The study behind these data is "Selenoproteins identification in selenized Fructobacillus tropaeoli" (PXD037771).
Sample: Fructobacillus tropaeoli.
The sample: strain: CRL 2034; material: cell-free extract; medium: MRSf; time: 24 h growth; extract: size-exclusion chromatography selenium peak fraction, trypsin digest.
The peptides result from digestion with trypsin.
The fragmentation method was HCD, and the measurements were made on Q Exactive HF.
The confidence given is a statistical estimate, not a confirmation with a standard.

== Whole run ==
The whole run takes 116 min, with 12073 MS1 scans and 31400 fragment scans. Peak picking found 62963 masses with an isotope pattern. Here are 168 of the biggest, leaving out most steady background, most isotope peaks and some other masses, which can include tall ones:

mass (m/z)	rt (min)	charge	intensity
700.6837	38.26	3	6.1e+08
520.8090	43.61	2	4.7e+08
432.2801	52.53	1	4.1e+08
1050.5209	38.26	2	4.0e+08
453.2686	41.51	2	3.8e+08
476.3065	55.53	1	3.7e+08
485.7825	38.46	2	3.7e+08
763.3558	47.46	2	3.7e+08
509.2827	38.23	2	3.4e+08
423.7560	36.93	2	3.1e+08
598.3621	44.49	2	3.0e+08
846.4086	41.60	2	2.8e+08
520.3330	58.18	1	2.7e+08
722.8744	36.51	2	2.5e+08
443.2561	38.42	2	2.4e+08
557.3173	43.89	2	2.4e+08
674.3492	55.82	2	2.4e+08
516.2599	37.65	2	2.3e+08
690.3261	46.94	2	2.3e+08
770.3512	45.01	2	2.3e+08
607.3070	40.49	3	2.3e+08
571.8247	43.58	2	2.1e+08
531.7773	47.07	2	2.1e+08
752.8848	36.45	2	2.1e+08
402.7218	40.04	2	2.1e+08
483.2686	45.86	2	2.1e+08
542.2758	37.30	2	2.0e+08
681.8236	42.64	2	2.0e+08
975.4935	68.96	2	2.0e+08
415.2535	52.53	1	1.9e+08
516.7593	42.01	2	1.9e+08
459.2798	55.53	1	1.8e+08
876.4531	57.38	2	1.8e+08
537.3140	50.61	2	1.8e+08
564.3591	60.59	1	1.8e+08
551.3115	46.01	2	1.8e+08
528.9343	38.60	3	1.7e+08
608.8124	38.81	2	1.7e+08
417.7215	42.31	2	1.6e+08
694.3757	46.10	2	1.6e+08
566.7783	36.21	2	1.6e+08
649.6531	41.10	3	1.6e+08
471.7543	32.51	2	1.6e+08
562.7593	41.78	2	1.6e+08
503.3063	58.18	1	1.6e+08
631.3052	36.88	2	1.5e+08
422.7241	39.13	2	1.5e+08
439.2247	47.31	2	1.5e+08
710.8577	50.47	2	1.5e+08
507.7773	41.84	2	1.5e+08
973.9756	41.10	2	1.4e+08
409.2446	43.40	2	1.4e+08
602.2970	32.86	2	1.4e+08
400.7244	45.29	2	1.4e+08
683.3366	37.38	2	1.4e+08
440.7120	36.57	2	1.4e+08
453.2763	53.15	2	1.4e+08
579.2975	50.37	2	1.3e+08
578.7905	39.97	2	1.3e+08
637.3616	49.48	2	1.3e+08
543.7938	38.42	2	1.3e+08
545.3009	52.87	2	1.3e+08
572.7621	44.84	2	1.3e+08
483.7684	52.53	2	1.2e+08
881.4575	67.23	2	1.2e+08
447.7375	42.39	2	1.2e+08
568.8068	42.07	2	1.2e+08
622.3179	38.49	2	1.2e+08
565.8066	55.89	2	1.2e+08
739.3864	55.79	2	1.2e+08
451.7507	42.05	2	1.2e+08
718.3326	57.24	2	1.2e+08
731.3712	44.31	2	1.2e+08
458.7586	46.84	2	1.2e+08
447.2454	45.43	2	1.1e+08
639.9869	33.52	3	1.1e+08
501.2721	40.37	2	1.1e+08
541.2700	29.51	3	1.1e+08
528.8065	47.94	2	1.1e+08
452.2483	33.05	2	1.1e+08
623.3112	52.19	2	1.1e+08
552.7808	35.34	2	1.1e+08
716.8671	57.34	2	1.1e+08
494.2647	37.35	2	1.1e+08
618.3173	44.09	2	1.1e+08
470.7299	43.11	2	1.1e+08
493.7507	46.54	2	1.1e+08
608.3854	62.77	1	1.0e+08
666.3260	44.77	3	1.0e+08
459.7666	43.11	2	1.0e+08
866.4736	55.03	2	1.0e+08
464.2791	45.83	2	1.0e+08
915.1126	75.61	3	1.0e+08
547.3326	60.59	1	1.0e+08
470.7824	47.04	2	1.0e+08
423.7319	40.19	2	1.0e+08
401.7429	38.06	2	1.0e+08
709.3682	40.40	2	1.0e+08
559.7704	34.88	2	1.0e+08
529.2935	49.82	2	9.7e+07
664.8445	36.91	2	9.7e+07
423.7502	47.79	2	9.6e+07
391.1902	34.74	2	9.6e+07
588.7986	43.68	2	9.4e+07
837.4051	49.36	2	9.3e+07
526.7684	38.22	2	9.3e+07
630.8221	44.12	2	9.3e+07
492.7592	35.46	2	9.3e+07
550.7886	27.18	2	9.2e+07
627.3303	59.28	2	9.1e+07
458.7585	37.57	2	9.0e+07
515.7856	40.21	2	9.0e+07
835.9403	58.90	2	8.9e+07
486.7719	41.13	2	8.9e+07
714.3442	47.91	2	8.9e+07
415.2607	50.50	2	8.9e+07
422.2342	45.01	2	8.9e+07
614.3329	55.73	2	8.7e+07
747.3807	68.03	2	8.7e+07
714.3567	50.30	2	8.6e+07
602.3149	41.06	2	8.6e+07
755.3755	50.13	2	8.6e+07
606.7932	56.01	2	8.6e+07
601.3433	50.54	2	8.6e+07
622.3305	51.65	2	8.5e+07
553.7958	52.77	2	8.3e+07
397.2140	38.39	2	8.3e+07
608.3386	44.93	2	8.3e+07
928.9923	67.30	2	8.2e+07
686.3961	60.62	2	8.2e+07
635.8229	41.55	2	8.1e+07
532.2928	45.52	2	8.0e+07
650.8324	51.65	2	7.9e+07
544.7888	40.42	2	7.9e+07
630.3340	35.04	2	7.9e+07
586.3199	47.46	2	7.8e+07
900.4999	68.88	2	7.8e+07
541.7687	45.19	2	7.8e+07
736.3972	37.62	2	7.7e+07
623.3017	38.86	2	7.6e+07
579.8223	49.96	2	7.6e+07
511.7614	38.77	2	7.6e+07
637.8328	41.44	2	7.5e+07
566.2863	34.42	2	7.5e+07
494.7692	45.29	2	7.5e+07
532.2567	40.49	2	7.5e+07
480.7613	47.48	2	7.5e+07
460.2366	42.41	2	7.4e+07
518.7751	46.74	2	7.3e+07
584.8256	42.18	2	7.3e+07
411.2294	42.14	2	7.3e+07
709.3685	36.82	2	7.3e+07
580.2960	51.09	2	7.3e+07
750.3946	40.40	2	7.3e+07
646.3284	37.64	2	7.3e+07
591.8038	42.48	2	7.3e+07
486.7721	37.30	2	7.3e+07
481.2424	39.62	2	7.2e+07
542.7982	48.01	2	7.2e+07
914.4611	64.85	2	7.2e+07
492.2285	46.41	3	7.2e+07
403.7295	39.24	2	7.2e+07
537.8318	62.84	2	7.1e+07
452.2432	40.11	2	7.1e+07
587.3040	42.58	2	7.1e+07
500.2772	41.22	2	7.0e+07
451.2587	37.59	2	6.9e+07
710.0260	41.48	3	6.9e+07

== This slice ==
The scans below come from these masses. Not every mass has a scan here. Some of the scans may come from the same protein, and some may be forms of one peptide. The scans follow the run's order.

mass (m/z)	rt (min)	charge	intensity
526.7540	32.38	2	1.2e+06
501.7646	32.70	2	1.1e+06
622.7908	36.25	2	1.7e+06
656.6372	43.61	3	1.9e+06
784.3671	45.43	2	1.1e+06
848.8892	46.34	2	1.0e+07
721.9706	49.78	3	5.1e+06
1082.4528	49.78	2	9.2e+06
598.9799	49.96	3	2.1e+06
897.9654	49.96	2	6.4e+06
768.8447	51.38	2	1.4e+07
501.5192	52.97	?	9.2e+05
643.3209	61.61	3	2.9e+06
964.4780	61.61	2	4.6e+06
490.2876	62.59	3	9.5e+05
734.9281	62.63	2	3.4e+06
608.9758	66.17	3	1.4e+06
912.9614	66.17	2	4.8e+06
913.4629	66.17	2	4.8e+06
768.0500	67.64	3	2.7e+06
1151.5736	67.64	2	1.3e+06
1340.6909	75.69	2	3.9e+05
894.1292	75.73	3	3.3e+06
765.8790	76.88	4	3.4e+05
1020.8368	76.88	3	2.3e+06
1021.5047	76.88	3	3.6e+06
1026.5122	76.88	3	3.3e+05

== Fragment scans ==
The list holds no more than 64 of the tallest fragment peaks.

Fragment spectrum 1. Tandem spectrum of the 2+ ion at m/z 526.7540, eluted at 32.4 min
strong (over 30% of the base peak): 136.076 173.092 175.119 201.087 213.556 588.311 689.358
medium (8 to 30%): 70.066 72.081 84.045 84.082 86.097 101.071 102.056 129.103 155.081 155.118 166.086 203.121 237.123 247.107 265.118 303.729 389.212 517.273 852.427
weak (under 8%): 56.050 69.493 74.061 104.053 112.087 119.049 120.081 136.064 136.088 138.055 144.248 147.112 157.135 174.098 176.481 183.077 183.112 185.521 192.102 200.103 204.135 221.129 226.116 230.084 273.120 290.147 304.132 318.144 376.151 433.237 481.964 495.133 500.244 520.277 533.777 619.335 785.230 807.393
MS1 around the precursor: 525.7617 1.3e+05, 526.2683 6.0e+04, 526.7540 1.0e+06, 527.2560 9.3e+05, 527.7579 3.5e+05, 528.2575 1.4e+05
Possible identities:
* AEYTAQVDR | secure, 99%
Protein: UvrABC system protein C (uvrC, A0A3F3GYV4)
Fragment matches: Imm-V (72.081), Imm-T (74.061), Imm-E-H2O (84.045), Imm-Q (101.071), Imm-E (102.056), Imm-R-NH3 (112.087), Imm-Y (136.076), a2 (173.092), y1 (175.119), b2-H2O (183.077), internal-AQ (200.103), b2 (201.087), internal-YT-CO (237.123), internal-YT-H2O (247.107), internal-YT (265.118), y2-NH3 (273.120), y2 (290.147), y3 (389.212), y4-NH3 (500.244), y4 (517.273), y5 (588.311), y6 (689.358), y7 (852.427)

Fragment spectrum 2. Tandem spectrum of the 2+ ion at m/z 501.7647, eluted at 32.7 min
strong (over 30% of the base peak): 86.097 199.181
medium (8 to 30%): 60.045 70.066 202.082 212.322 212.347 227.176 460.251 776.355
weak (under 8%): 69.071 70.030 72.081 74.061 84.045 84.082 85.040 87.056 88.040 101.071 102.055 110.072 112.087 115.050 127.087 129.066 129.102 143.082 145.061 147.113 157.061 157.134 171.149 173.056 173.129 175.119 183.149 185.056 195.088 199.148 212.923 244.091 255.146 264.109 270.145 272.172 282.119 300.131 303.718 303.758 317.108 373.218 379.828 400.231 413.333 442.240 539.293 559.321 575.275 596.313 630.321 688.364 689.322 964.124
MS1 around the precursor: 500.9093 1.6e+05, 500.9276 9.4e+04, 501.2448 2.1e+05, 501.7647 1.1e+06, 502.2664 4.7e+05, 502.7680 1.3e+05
Possible identities:
* ILSNDSTPR | secure, 99%
Protein: UvrABC system protein C (uvrC, A0A3F3GYV4)
Fragment matches: Imm-S (60.045), Imm-P (70.066), Imm-T (74.061), Imm-L/I (86.097), Imm-N (87.056), Imm-D (88.040), Imm-R-NH3 (112.087), y1 (175.119), a2 (199.181), internal-SN (202.082), b2 (227.176), y2-NH3 (255.146), y2 (272.172), internal-SND (317.108), y3 (373.218), y4-H2O (442.240), y4 (460.251), y5 (575.275), y6 (689.322), y7 (776.355)

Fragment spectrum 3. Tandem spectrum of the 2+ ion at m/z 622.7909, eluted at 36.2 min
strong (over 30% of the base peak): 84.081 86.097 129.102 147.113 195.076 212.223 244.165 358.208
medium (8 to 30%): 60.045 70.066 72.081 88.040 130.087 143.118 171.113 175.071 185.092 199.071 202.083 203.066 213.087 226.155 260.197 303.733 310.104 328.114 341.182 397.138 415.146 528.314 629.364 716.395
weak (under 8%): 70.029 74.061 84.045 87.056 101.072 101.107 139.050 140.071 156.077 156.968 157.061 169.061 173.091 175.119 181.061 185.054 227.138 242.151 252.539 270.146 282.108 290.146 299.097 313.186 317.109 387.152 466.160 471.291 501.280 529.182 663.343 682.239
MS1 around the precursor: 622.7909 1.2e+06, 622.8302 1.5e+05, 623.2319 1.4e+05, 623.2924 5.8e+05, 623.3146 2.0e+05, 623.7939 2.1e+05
Possible identities:
* [-17.0265]-QTDSNSTGLNPK | secure, 99%
Protein: Uncharacterized conserved protein involved in sex pheromone biosynthesis (CamS) (R53137_KAKDMLNK_01254, A0ABM9MYY1)
Fragment matches: Imm-S (60.045), Imm-P (70.066), Imm-T (74.061), a1 (84.045), Imm-K-NH3 (84.081), Imm-L/I (86.097), Imm-N (87.056), Imm-D (88.040), Imm-Q (101.072), Imm-K (101.107), y1-H2O (129.102), y1-NH3 (130.087), internal-GL-CO (143.118), y1 (147.113), internal-GL (171.113), internal-DS-CO (175.071), internal-DS-H2O (185.054), a2 (185.092), b2-H2O (195.076), internal-SN (202.083), internal-DS (203.066), b2 (213.087), y2-H2O (226.155), y2-NH3 (227.138), y2 (244.165), internal-DSN-H2O (299.097), b3-H2O (310.104), internal-DSN (317.109), b3 (328.114), y3-NH3 (341.182), y3 (358.208), a4 (387.152), b4-H2O (397.138), b4 (415.146), y4 (471.291), y5 (528.314), y6 (629.364), y7 (716.395)

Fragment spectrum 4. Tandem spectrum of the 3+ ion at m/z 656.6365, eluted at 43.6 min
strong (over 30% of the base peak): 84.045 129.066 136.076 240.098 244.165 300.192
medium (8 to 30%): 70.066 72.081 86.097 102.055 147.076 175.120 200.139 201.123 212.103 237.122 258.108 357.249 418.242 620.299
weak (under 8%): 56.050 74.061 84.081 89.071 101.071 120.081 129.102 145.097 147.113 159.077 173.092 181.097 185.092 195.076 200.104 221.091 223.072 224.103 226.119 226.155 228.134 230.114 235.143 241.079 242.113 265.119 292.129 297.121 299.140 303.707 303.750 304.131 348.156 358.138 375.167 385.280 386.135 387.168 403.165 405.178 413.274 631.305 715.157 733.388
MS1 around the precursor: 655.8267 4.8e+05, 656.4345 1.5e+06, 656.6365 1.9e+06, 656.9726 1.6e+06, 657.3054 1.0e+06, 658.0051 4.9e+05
Possible identities:
* EQYGTTYYQTISDKDR | probable, 90%
Protein: Uncharacterized conserved protein involved in sex pheromone biosynthesis (CamS) (R53137_KAKDMLNK_01254, A0ABM9MYY1)
Fragment matches: Imm-T (74.061), Imm-E-H2O (84.045), Imm-K-NH3 (84.081), Imm-L/I (86.097), Imm-Q (101.071), a1 (102.055), Imm-Y (136.076), y1 (175.120), a2 (230.114), b2-H2O (240.098), b2-NH3 (241.079), b2 (258.108), b3-H2O (403.165), y3 (418.242), y5 (620.299), y6 (733.388)

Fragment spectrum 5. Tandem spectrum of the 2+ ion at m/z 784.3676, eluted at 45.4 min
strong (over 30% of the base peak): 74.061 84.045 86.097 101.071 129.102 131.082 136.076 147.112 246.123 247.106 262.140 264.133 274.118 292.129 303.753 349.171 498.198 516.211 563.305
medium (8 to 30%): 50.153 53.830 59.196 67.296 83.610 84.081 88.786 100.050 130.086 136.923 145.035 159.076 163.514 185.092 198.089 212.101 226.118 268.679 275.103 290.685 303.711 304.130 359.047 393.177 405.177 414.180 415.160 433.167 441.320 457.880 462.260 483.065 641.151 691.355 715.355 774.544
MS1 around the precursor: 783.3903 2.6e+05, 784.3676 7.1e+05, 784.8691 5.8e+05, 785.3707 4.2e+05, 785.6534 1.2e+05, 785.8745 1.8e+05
Possible identities:
* QYGTTYYQTISDK | secure, 99%
Protein: Uncharacterized conserved protein involved in sex pheromone biosynthesis (CamS) (R53137_KAKDMLNK_01254, A0ABM9MYY1)
Fragment matches: Imm-T (74.061), Imm-Q-NH3 (84.045), Imm-K-NH3 (84.081), Imm-L/I (86.097), a1 (101.071), y1-H2O (129.102), y1-NH3 (130.086), internal-GT-CO (131.082), Imm-Y (136.076), y1 (147.112), internal-GT (159.076), y2 (262.140), a2 (264.133), b2-H2O (274.118), b2-NH3 (275.103), b2 (292.129), y3 (349.171), internal-YQT (393.177), b4-NH3 (433.167), y4 (462.260), y5 (563.305), y6 (691.355)

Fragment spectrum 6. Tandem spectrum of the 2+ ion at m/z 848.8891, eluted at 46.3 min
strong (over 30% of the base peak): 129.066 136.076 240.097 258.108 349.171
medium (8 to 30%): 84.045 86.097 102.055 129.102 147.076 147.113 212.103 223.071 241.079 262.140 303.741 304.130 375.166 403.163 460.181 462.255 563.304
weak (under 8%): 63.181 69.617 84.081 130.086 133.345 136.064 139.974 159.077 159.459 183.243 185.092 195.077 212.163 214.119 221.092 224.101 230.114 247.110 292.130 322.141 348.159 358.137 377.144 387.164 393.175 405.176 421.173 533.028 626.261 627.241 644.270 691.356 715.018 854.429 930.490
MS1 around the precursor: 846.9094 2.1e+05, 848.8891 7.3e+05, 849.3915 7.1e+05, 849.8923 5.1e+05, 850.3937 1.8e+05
Relative to scan 5, this peptide measures about 129.04 Da heavier. Recurring here: that scan's y1, y2, y3, y4, y5 and y6. Moved by the same mass: scan 5's b2 to 421.173 (b3 here).
Possible identities:
* EQYGTTYYQTISDK | secure, 99%
Protein: Uncharacterized conserved protein involved in sex pheromone biosynthesis (CamS) (R53137_KAKDMLNK_01254, A0ABM9MYY1)
Fragment matches: Imm-E-H2O (84.045), Imm-K-NH3 (84.081), Imm-L/I (86.097), a1 (102.055), y1-H2O (129.102), y1-NH3 (130.086), Imm-Y (136.076), y1 (147.113), internal-GT (159.077), internal-YG (221.092), a2 (230.114), b2-H2O (240.097), b2-NH3 (241.079), b2 (258.108), y2 (262.140), internal-QY (292.130), internal-YGT-H2O (304.130), internal-YGT (322.141), y3 (349.171), a3 (393.175), b3-H2O (403.163), b3 (421.173), b4-H2O (460.181), y4 (462.255), y5 (563.304), y6 (691.356), y7 (854.429)

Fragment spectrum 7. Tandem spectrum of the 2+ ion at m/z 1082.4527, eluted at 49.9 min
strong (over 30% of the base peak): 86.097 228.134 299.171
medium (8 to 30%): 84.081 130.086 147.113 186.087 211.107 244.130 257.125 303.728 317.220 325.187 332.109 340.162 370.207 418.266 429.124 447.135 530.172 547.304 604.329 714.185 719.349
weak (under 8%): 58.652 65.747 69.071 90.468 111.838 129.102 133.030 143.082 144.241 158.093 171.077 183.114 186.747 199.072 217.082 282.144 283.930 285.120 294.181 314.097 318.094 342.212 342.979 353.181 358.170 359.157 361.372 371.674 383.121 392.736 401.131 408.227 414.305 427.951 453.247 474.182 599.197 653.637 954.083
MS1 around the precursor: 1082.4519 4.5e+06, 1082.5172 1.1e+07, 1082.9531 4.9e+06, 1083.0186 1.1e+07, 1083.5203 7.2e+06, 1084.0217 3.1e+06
Possible identities:
* ESDDTSSLGSDENTGFNNFK | probable, 90%
Protein: Uncharacterized conserved protein involved in sex pheromone biosynthesis (CamS) (R53137_KAKDMLNK_01254, A0ABM9MYY1)
Fragment matches: Imm-K-NH3 (84.081), Imm-L/I (86.097), y1-H2O (129.102), y1-NH3 (130.086), y1 (147.113), b2-H2O (199.072), b2 (217.082), y2 (294.181), b3-H2O (314.097), internal-SDD (318.094), b3 (332.109), y3 (408.227), b4-H2O (429.124), b4 (447.135), b5-H2O (530.172)

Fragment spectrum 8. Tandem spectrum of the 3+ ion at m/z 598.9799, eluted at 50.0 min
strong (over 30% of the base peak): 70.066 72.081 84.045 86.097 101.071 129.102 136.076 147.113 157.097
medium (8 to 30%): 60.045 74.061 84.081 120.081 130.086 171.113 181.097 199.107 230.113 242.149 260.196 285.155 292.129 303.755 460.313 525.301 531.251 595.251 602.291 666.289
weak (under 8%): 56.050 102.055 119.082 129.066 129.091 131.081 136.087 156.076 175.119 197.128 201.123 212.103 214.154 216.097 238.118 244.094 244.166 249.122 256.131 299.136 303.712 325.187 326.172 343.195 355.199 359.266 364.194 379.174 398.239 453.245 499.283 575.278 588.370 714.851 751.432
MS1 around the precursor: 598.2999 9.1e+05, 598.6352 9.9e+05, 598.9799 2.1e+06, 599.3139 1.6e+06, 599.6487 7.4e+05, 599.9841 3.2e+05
Possible identities:
* GVQLTQSSAGDYQTVIK | secure, 99%
Protein: Uncharacterized conserved protein involved in sex pheromone biosynthesis (CamS) (R53137_KAKDMLNK_01254, A0ABM9MYY1)
Fragment matches: Imm-S (60.045), Imm-V (72.081), y1 2+ (74.061), Imm-Q-NH3 (84.045), Imm-K-NH3 (84.081), Imm-L/I (86.097), Imm-Q (101.071), internal-AG (129.066), a2 (129.102), y1-NH3 (130.086), Imm-Y (136.076), y1 (147.113), b2 (157.097), internal-TV (201.123), internal-TQ-H2O (212.103), internal-QL-CO (214.154), internal-QS (216.097), internal-TQ (230.113), internal-QL (242.149), internal-AGD (244.094), y2 (260.196), b3 (285.155), internal-YQ (292.129), internal-QLT-H2O (325.187), internal-QLT (343.195), y3 (359.266), b4 (398.239), y4 (460.313), b5 (499.283), y5 (588.370), y6 (751.432)
Apparently also in the isolation window: IPSAVGYQPTLASEM[+15.9949]GR (3+), giving y1 (175.119), y3 (379.174), b6 (525.301), y5 (595.251), y6 (666.289)

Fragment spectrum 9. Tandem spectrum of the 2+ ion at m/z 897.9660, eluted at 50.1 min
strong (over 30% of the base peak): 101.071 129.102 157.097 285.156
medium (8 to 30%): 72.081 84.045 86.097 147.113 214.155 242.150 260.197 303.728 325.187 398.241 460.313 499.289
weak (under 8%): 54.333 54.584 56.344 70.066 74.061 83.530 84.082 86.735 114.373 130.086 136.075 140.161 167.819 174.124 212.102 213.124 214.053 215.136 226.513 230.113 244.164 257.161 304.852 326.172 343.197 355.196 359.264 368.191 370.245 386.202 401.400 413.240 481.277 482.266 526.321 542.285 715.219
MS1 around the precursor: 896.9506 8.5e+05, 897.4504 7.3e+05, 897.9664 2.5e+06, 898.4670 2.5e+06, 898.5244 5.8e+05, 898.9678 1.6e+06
Same neutral mass as scan 8, at another charge and at about the same time. Recurring here: that scan's b2, b3, b4, b5, y1, y2, y3 and y4.
Possible identities:
* GVQLTQSSAGDYQTVIK | secure, 99%
Protein: Uncharacterized conserved protein involved in sex pheromone biosynthesis (CamS) (R53137_KAKDMLNK_01254, A0ABM9MYY1)
Fragment matches: Imm-V (72.081), Imm-T (74.061), Imm-Q-NH3 (84.045), Imm-K-NH3 (84.082), Imm-L/I (86.097), Imm-Q (101.071), a2 (129.102), y1-NH3 (130.086), Imm-Y (136.075), y1 (147.113), b2 (157.097), internal-TQ-H2O (212.102), internal-QL-CO (214.155), internal-TQ (230.113), internal-QL (242.150), a3 (257.161), y2 (260.197), b3 (285.156), internal-QLT-H2O (325.187), internal-QLT (343.197), y3 (359.264), a4 (370.245), b4 (398.241), y4 (460.313), b5-H2O (481.277), b5 (499.289)

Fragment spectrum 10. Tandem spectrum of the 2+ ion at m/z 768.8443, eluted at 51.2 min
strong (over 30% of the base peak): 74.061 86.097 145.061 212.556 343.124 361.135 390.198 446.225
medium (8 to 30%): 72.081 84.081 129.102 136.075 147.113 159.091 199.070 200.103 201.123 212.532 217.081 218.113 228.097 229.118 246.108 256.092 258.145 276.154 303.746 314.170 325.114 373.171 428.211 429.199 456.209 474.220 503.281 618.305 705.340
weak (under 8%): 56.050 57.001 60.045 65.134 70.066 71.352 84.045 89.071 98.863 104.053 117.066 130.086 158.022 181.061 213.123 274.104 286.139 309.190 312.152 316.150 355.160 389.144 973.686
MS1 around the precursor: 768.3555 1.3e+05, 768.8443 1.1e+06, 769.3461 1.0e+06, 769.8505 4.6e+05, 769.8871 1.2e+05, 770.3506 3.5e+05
Possible identities:
* SGTDIGDWSDINEK | secure, 99%
Protein: Uncharacterized conserved protein involved in sex pheromone biosynthesis (CamS) (R53137_KAKDMLNK_01254, A0ABM9MYY1)
Fragment matches: a1 (60.045), Imm-T (74.061), Imm-E-H2O (84.045), Imm-K-NH3 (84.081), Imm-L/I (86.097), a2 (117.066), y1-H2O (129.102), y1-NH3 (130.086), b2 (145.061), y1 (147.113), Imm-W (159.091), internal-TD-H2O (199.070), internal-DI-CO (201.123), internal-TD (217.081), a3 (218.113), b3-H2O (228.097), internal-DI (229.118), b3 (246.108), internal-GTD-H2O (256.092), y2-H2O (258.145), internal-GTD (274.104), y2 (276.154), internal-DIG (286.139), internal-SDI (316.150), b4-H2O (343.124), b4 (361.135), y3-NH3 (373.171), internal-DWS (389.144), y3 (390.198), a5 (446.225), b5-H2O (456.209), b5 (474.220), y4 (503.281), y5 (618.305), y6 (705.340)

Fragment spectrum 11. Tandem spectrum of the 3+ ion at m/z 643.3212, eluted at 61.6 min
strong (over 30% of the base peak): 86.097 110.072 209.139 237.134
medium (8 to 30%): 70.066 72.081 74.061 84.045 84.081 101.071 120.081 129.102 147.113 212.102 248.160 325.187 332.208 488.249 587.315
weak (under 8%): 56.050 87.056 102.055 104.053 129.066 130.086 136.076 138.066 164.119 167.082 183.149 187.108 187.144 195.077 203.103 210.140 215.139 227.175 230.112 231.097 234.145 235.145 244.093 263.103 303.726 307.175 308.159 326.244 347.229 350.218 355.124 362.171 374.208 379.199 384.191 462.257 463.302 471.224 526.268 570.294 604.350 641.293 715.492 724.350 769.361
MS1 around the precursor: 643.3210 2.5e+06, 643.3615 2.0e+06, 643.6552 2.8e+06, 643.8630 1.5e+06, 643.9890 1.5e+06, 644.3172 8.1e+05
Possible identities:
* NPIYVQTLTEQDFMTK | secure, 99%
Protein: Uncharacterized conserved protein involved in sex pheromone biosynthesis (CamS) (R53137_KAKDMLNK_01254, A0ABM9MYY1)
Fragment matches: Imm-P (70.066), Imm-V (72.081), y1 2+ (74.061), Imm-E-H2O (84.045), Imm-K-NH3 (84.081), Imm-L/I (86.097), a1 (87.056), Imm-Q (101.071), Imm-E (102.055), Imm-M (104.053), Imm-F (120.081), y1-H2O (129.102), y1-NH3 (130.086), Imm-Y (136.076), y1 (147.113), internal-TL-CO (187.144), b2-NH3 (195.077), internal-TE-CO (203.103), b2 (212.102), internal-TL (215.139), internal-QT (230.112), internal-TE (231.097), internal-QD (244.093), y2 (248.160), internal-DF (263.103), b3-H2O (307.175), b3-NH3 (308.159), b3 (325.187), y3-NH3 (362.171), internal-PIY (374.208), y3 (379.199), b4-NH3 (471.224), b4 (488.249), y4 (526.268), b5-NH3 (570.294), b5 (587.315), y5 (641.293), y6 (769.361)
Apparently also in the isolation window: HVLIVFDDLSK (2+), giving y2 (234.145), b2 (237.134), y3 (347.229), b3 (350.218), y4 (462.257), b4 (463.302), y6 (724.350)

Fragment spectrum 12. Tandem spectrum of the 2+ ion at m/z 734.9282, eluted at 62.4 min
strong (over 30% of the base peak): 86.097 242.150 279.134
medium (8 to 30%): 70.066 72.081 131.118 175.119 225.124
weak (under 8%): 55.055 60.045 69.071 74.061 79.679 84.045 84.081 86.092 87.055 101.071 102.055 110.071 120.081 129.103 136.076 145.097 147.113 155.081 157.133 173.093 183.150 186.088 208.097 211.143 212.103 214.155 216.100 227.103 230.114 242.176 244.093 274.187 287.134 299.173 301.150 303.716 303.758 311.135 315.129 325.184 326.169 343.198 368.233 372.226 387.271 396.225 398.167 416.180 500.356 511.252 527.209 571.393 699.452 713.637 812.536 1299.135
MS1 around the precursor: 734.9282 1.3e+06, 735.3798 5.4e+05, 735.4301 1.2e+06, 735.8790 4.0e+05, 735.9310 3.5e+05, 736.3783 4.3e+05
Possible identities:
* IQTANEIQALLVR | secure, 99%
Protein: Uncharacterized conserved protein involved in sex pheromone biosynthesis (CamS) (R53137_KAKDMLNK_01254, A0ABM9MYY1)
Fragment matches: Imm-V (72.081), Imm-T (74.061), Imm-E-H2O (84.045), Imm-L/I (86.097), Imm-N (87.055), Imm-Q (101.071), Imm-E (102.055), internal-TA-CO (145.097), internal-TA-H2O (155.081), internal-TA (173.093), y1 (175.119), internal-AN (186.088), internal-QT-H2O (212.103), a2 (214.155), internal-NE-CO (216.100), b2-NH3 (225.124), internal-QT (230.114), b2 (242.150), internal-NE (244.093), y2 (274.187), internal-TAN (287.134), internal-QTA (301.150), internal-ANE (315.129), b3-H2O (325.184), b3-NH3 (326.169), b3 (343.198), y3 (387.271), b4-H2O (396.225), internal-TANE (416.180), y4 (500.356), b5-NH3 (511.252), y5 (571.393), y6 (699.452), y7 (812.536)

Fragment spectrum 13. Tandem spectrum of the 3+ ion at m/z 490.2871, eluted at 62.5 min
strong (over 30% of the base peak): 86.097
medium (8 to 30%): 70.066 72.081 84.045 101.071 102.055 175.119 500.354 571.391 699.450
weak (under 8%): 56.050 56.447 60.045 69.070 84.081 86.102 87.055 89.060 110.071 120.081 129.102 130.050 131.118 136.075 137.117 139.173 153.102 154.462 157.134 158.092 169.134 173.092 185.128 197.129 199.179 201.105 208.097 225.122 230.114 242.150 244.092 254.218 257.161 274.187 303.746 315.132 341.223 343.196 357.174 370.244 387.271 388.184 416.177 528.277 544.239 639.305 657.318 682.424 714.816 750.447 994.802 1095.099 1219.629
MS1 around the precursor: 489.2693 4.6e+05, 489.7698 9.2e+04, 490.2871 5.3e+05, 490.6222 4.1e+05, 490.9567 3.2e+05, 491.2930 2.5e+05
The same neutral mass as scan 12, at another charge and at about the same time. Recurring here: scan 12's b2, b3, y1, y2, y3, y4, y5 and y6.
Possible identities:
* IQTANEIQALLVR | secure, 99%
Protein: Uncharacterized conserved protein involved in sex pheromone biosynthesis (CamS) (R53137_KAKDMLNK_01254, A0ABM9MYY1)
Fragment matches: Imm-V (72.081), Imm-E-H2O (84.045), Imm-L/I (86.097), Imm-N (87.055), Imm-Q (101.071), Imm-E (102.055), internal-AL-CO (157.134), y1-NH3 (158.092), internal-TA (173.092), y1 (175.119), internal-AL (185.128), b2-NH3 (225.122), internal-QT (230.114), b2 (242.150), internal-NE (244.092), y2-NH3 (257.161), y2 (274.187), internal-ANE (315.132), b3 (343.196), internal-NEI (357.174), y3-NH3 (370.244), y3 (387.271), internal-TANE (416.177), y4 (500.354), b5 (528.277), y5 (571.391), b6-H2O (639.305), b6 (657.318), y6-NH3 (682.424), y6 (699.450)

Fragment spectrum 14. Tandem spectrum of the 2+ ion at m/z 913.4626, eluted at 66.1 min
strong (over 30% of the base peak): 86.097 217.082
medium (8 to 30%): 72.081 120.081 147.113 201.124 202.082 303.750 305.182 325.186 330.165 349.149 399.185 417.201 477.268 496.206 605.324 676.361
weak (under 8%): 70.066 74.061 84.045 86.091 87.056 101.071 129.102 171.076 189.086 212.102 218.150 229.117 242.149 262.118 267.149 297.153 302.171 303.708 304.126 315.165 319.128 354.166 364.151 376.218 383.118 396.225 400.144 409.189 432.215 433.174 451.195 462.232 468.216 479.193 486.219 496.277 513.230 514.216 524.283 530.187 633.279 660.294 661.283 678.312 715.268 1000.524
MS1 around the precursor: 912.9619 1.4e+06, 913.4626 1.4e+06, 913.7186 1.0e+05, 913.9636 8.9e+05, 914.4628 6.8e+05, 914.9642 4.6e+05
Possible identities:
* TDISNFFPNIAGATASAK at M+1 | secure, 99%
Protein: Uncharacterized conserved protein involved in sex pheromone biosynthesis (CamS) (R53137_KAKDMLNK_01254, A0ABM9MYY1)
Fragment matches: Imm-P (70.066), a1 (74.061), Imm-L/I (86.097), Imm-N (87.056), Imm-F (120.081), y1-H2O (129.102), y1 (147.113), a2 (189.086), y2-NH3 (201.124), internal-SN (202.082), internal-PN (212.102), b2 (217.082), y2 (218.150), internal-DI (229.117), internal-IAG (242.149), internal-NF (262.118), internal-ISN-H2O (297.153), a3 (302.171), y3 (305.182), internal-ISN (315.165), internal-PNI (325.186), b3 (330.165), internal-SNF (349.149), y4 (376.218), internal-PNIA (396.225), b4-H2O (399.185), internal-NFF (409.189), b4 (417.201), internal-ISNF (462.232), y5 (477.268), b5-H2O (513.230), b5-NH3 (514.216), internal-PNIAGA (524.283), y7 (605.324), b6-H2O (660.294), b6-NH3 (661.283), y8 (676.361), b6 (678.312)

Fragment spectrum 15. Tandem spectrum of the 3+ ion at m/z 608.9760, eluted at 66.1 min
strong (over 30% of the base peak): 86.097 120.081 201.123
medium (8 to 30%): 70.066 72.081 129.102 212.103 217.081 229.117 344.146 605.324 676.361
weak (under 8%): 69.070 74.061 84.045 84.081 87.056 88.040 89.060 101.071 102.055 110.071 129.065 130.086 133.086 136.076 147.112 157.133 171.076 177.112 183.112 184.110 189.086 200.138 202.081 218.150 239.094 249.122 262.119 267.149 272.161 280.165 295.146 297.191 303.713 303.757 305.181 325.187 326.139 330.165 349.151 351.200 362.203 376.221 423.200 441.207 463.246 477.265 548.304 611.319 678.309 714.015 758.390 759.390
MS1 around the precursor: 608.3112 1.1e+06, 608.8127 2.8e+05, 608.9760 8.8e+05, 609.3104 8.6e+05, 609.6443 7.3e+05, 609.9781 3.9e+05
Possible identities:
* TDISNFFPNIAGATASAK | secure, 99%
Protein: Uncharacterized conserved protein involved in sex pheromone biosynthesis (CamS) (R53137_KAKDMLNK_01254, A0ABM9MYY1)
Fragment matches: Imm-P (70.066), y1 2+ (74.061), Imm-K-NH3 (84.081), Imm-L/I (86.097), Imm-N (87.056), Imm-D (88.040), internal-AG-CO (101.071), Imm-F (120.081), internal-AG (129.065), y1-H2O (129.102), y1-NH3 (130.086), y1 (147.112), internal-PN-CO (184.110), a2 (189.086), y2-H2O (200.138), y2-NH3 (201.123), internal-SN (202.081), internal-PN (212.103), b2 (217.081), y2 (218.150), internal-DI (229.117), internal-NF (262.119), internal-FF-CO (267.149), internal-FF (295.146), y3 (305.181), internal-PNI (325.187), b3 (330.165), internal-SNF (349.151), y4 (376.221), y5 (477.265), y6 (548.304), y7 (605.324), y8 (676.361), b6 (678.309)

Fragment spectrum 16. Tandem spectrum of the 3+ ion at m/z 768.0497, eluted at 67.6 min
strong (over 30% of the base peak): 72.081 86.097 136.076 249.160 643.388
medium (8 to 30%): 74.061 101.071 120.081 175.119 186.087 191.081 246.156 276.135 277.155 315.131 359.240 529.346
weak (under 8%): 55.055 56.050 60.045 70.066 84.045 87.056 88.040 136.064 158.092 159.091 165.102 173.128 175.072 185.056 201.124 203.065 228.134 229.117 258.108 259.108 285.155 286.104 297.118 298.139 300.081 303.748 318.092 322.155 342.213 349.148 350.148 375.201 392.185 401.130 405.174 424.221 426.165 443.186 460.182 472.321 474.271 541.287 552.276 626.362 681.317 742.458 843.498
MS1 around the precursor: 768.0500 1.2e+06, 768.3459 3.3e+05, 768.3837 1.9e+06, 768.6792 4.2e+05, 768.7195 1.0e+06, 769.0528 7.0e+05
Possible identities:
* YIFQEGQYLDSDTVNGLLAR | secure, 99%
Protein: Uncharacterized conserved protein involved in sex pheromone biosynthesis (CamS) (R53137_KAKDMLNK_01254, A0ABM9MYY1)
Fragment matches: Imm-S (60.045), Imm-V (72.081), Imm-T (74.061), Imm-E-H2O (84.045), Imm-L/I (86.097), Imm-N (87.056), Imm-D (88.040), Imm-Q (101.071), Imm-F (120.081), Imm-Y (136.076), y1-NH3 (158.092), internal-TV-CO (173.128), internal-DS-CO (175.072), y1 (175.119), internal-DS-H2O (185.056), internal-GQ (186.087), internal-TV (201.124), internal-DS (203.065), internal-LD (229.117), y2 (246.156), a2 (249.160), internal-QE (258.108), internal-FQ (276.135), b2 (277.155), internal-NGL (285.155), internal-QEG-H2O (297.118), internal-DSD-H2O (300.081), internal-QEG (315.131), internal-DSD (318.092), y3-NH3 (342.213), internal-GQY (349.148), y3 (359.240), internal-FQE (405.174), b3 (424.221), internal-QEGQ (443.186), y4 (472.321), y5 (529.346), b4 (552.276), y6-NH3 (626.362), y6 (643.388), b5 (681.317), y7 (742.458), y8 (843.498)

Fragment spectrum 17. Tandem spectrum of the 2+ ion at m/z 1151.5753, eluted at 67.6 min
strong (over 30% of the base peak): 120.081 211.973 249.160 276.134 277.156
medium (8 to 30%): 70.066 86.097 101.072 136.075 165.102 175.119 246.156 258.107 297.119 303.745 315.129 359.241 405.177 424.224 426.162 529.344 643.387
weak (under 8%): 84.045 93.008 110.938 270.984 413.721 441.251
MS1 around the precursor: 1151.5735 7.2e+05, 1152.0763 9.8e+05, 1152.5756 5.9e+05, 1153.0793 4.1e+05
Same neutral mass as scan 16, at another charge and at about the same time. Recurring here: that scan's b2, b3, y1, y2, y3, y5 and y6.
Possible identities:
* YIFQEGQYLDSDTVNGLLAR | probable, 90%
Protein: Uncharacterized conserved protein involved in sex pheromone biosynthesis (CamS) (R53137_KAKDMLNK_01254, A0ABM9MYY1)
Fragment matches: Imm-E-H2O (84.045), Imm-L/I (86.097), Imm-Q (101.072), Imm-F (120.081), Imm-Y (136.075), y1 (175.119), y2 (246.156), a2 (249.160), internal-QE (258.107), internal-FQ (276.134), b2 (277.156), internal-QEG-H2O (297.119), internal-QEG (315.129), y3 (359.241), internal-FQE (405.177), b3 (424.224), y5 (529.344), y6 (643.387)

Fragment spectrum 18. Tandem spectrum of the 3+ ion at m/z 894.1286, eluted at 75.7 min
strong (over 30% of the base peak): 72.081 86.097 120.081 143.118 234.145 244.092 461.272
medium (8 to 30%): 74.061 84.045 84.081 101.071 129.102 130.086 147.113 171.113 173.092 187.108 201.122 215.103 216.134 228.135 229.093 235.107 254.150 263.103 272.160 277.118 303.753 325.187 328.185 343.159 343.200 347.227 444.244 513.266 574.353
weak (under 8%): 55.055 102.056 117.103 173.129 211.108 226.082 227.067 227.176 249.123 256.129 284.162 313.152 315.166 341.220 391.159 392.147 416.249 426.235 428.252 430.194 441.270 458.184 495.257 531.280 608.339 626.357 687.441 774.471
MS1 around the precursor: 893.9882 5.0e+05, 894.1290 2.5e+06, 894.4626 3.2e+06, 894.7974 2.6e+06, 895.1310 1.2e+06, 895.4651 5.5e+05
Possible identities:
* GITATSLNNSLDVQDFETSLLNLSK | secure, 99%
Protein: Uncharacterized conserved protein involved in sex pheromone biosynthesis (CamS) (R53137_KAKDMLNK_01254, A0ABM9MYY1)
Fragment matches: Imm-V (72.081), y1 2+ (74.061), Imm-E-H2O (84.045), Imm-K-NH3 (84.081), Imm-L/I (86.097), Imm-Q (101.071), Imm-E (102.056), Imm-F (120.081), y1-H2O (129.102), y1-NH3 (130.086), a2 (143.118), y1 (147.113), b2 (171.113), internal-TA (173.092), internal-SL-CO (173.129), internal-DV-CO (187.108), internal-SL (201.122), internal-DV (215.103), y2-H2O (216.134), internal-LL (227.176), internal-LN (228.135), internal-NN (229.093), y2 (234.145), internal-DF-CO (235.107), internal-QD (244.092), internal-FE-CO (249.123), b3-H2O (254.150), internal-DF (263.103), b3 (272.160), internal-FE (277.118), internal-SLN (315.166), b4-H2O (325.187), internal-LDV (328.185), internal-LLN (341.220), internal-DVQ (343.159), b4 (343.200), y3 (347.227), internal-QDF (391.159), internal-DFE (392.147), a5 (416.249), b5-H2O (426.235), internal-SLLN (428.252), internal-NSLD (430.194), b5 (444.244), y4 (461.272), b6-H2O (513.266), b6 (531.280), y5 (574.353), b7-H2O (626.357), y6 (687.441), y7 (774.471)

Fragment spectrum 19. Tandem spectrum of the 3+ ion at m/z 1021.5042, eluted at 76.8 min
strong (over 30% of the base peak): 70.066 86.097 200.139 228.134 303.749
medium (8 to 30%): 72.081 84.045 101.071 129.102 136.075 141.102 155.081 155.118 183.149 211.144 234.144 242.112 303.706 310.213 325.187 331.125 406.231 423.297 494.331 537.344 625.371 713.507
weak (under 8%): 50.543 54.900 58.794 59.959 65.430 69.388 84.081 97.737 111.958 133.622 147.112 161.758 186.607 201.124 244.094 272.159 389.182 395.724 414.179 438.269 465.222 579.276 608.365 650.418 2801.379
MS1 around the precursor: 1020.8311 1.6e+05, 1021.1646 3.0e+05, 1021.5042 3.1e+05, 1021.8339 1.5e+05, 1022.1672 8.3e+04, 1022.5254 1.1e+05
Possible identities:
* NIPIVLAMYDTASQDSLAPGSFYAEATSK at M+2 | probable, 90%
Protein: Uncharacterized conserved protein involved in sex pheromone biosynthesis (CamS) (R53137_KAKDMLNK_01254, A0ABM9MYY1)
Fragment matches: Imm-P (70.066), Imm-V (72.081), Imm-E-H2O (84.045), Imm-K-NH3 (84.081), Imm-L/I (86.097), Imm-Q (101.071), y1-H2O (129.102), Imm-Y (136.075), y1 (147.112), internal-PG (155.081), internal-IP-CO (183.149), a2 (200.139), internal-SL (201.124), internal-IP (211.144), b2 (228.134), y2 (234.144), internal-PGS (242.112), internal-QD (244.094), internal-SLA (272.159), internal-PIV (310.213), b3 (325.187), internal-SQD (331.125), internal-PGSF (389.182), y4 (406.231), internal-IPIV (423.297), b4 (438.269), internal-PIVLA (494.331), b5 (537.344), y11 2+ (579.276), internal-PIVLAM (625.371), b6 (650.418)

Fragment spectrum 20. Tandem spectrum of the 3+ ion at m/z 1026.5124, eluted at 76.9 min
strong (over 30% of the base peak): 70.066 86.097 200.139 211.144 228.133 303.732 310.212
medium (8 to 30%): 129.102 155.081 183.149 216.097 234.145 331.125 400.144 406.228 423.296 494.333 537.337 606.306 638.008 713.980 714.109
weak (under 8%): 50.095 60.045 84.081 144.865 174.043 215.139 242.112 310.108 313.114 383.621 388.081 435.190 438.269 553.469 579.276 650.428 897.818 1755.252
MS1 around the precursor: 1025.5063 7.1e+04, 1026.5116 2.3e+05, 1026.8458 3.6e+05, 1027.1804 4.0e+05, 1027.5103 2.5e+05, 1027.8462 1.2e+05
Possible identities:
* NIPIVLAM[+15.9949]YDTASQDSLAPGSFYAEATSK at M+1 | probable, 85%
Protein: Uncharacterized conserved protein involved in sex pheromone biosynthesis (CamS) (R53137_KAKDMLNK_01254, A0ABM9MYY1)
Fragment matches: Imm-S (60.045), Imm-P (70.066), Imm-K-NH3 (84.081), Imm-L/I (86.097), y1-H2O (129.102), internal-PG (155.081), internal-IP-CO (183.149), a2 (200.139), internal-IP (211.144), internal-SQ (216.097), b2 (228.133), y2 (234.145), internal-PGS (242.112), internal-PIV (310.212), internal-SQD-H2O (313.114), internal-SQD (331.125), y4 (406.228), internal-IPIV (423.296), b4 (438.269), internal-PIVLA (494.333), b5 (537.337), y11 2+ (579.276), y6 (606.306)

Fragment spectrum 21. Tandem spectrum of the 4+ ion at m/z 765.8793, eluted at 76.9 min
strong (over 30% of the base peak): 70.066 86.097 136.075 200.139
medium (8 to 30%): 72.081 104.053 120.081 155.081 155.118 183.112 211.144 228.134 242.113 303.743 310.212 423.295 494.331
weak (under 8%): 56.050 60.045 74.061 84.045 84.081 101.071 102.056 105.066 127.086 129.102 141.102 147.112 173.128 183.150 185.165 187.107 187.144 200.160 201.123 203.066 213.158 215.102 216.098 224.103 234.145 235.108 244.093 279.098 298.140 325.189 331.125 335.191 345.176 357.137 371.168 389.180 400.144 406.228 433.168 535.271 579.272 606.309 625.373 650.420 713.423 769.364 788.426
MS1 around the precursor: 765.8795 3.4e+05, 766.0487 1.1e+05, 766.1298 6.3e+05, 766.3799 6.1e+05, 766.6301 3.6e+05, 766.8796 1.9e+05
Possible identities:
* NIPIVLAMYDTASQDSLAPGSFYAEATSK | probable, 90%
Protein: Uncharacterized conserved protein involved in sex pheromone biosynthesis (CamS) (R53137_KAKDMLNK_01254, A0ABM9MYY1)
Fragment matches: Imm-S (60.045), Imm-P (70.066), Imm-V (72.081), y1 2+ (74.061), Imm-E-H2O (84.045), Imm-K-NH3 (84.081), Imm-L/I (86.097), Imm-Q (101.071), Imm-E (102.056), Imm-M (104.053), Imm-F (120.081), internal-PG-CO (127.086), y1-H2O (129.102), Imm-Y (136.075), y1 (147.112), internal-PG (155.081), internal-SL-CO (173.128), internal-SL-H2O (183.112), internal-IP-CO (183.150), internal-IV-CO (185.165), a2 (200.139), internal-SL (201.123), internal-DS (203.066), internal-IP (211.144), internal-IV (213.158), internal-SQ (216.098), internal-PGS-H2O (224.103), b2 (228.134), y2 (234.145), internal-SF (235.108), internal-PGS (242.113), internal-QD (244.093), internal-YD (279.098), internal-PIV (310.212), b3 (325.189), internal-SQD (331.125), y3 (335.191), internal-PGSF (389.180), y4 (406.228), internal-IPIV (423.295), internal-PIVLA (494.331), y5 (535.271), y11 2+ (579.272), y6 (606.309), internal-PIVLAM (625.373), b6 (650.420), y7 (769.364)

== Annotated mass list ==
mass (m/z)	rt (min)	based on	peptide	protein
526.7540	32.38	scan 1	AEYTAQVDR	uvrC
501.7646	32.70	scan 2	ILSNDSTPR	uvrC
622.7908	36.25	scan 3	[-17.0265]-QTDSNSTGLNPK	Uncharacterized conserved protein involved in sex pheromone biosynthesis (CamS) (A0ABM9MYY1)
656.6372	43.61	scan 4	EQYGTTYYQTISDKDR	Uncharacterized conserved protein involved in sex pheromone biosynthesis (CamS) (A0ABM9MYY1)
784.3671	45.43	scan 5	QYGTTYYQTISDK	Uncharacterized conserved protein involved in sex pheromone biosynthesis (CamS) (A0ABM9MYY1)
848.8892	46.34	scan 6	EQYGTTYYQTISDK	Uncharacterized conserved protein involved in sex pheromone biosynthesis (CamS) (A0ABM9MYY1)
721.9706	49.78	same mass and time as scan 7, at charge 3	ESDDTSSLGSDENTGFNNFK	Uncharacterized conserved protein involved in sex pheromone biosynthesis (CamS) (A0ABM9MYY1)
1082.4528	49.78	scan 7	ESDDTSSLGSDENTGFNNFK	Uncharacterized conserved protein involved in sex pheromone biosynthesis (CamS) (A0ABM9MYY1)
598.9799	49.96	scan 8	GVQLTQSSAGDYQTVIK	Uncharacterized conserved protein involved in sex pheromone biosynthesis (CamS) (A0ABM9MYY1)
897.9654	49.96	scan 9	GVQLTQSSAGDYQTVIK	Uncharacterized conserved protein involved in sex pheromone biosynthesis (CamS) (A0ABM9MYY1)
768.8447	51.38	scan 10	SGTDIGDWSDINEK	Uncharacterized conserved protein involved in sex pheromone biosynthesis (CamS) (A0ABM9MYY1)
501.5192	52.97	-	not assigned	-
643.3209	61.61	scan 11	NPIYVQTLTEQDFMTK	Uncharacterized conserved protein involved in sex pheromone biosynthesis (CamS) (A0ABM9MYY1)
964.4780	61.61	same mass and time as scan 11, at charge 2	NPIYVQTLTEQDFMTK	Uncharacterized conserved protein involved in sex pheromone biosynthesis (CamS) (A0ABM9MYY1)
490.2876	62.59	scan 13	IQTANEIQALLVR	Uncharacterized conserved protein involved in sex pheromone biosynthesis (CamS) (A0ABM9MYY1)
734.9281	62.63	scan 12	IQTANEIQALLVR	Uncharacterized conserved protein involved in sex pheromone biosynthesis (CamS) (A0ABM9MYY1)
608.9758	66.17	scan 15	TDISNFFPNIAGATASAK	Uncharacterized conserved protein involved in sex pheromone biosynthesis (CamS) (A0ABM9MYY1)
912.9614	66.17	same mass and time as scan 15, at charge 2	TDISNFFPNIAGATASAK	Uncharacterized conserved protein involved in sex pheromone biosynthesis (CamS) (A0ABM9MYY1)
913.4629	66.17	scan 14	TDISNFFPNIAGATASAK at M+1	Uncharacterized conserved protein involved in sex pheromone biosynthesis (CamS) (A0ABM9MYY1)
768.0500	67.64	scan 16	YIFQEGQYLDSDTVNGLLAR	Uncharacterized conserved protein involved in sex pheromone biosynthesis (CamS) (A0ABM9MYY1)
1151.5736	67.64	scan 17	YIFQEGQYLDSDTVNGLLAR	Uncharacterized conserved protein involved in sex pheromone biosynthesis (CamS) (A0ABM9MYY1)
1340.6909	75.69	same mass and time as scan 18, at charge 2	GITATSLNNSLDVQDFETSLLNLSK	Uncharacterized conserved protein involved in sex pheromone biosynthesis (CamS) (A0ABM9MYY1)
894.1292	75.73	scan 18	GITATSLNNSLDVQDFETSLLNLSK	Uncharacterized conserved protein involved in sex pheromone biosynthesis (CamS) (A0ABM9MYY1)
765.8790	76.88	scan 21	NIPIVLAMYDTASQDSLAPGSFYAEATSK	Uncharacterized conserved protein involved in sex pheromone biosynthesis (CamS) (A0ABM9MYY1)
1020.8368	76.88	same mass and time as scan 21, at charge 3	NIPIVLAMYDTASQDSLAPGSFYAEATSK	Uncharacterized conserved protein involved in sex pheromone biosynthesis (CamS) (A0ABM9MYY1)
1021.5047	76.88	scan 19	NIPIVLAMYDTASQDSLAPGSFYAEATSK at M+2	Uncharacterized conserved protein involved in sex pheromone biosynthesis (CamS) (A0ABM9MYY1)
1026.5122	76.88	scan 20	NIPIVLAM[+15.9949]YDTASQDSLAPGSFYAEATSK at M+1	Uncharacterized conserved protein involved in sex pheromone biosynthesis (CamS) (A0ABM9MYY1)

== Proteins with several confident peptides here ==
- Scans 1 and 2: 2 peptides of UvrABC system protein C (uvrC, A0A3F3GYV4). These scans cover residues 182-190 and 241-249 of its 597 residues.
- Scans 3, 4, 5, 6, 7, 8, 9, 10, 11, 12, 13, 14, 15, 16, 17, 18, 19, 20 and 21: 13 peptides of Uncharacterized conserved protein involved in sex pheromone biosynthesis (CamS) (R53137_KAKDMLNK_01254, A0ABM9MYY1). These scans cover residues 42-58, 69-93, 101-132, 142-157, 182-197, 221-263, 270-307 and 355-367 of its 381 residues.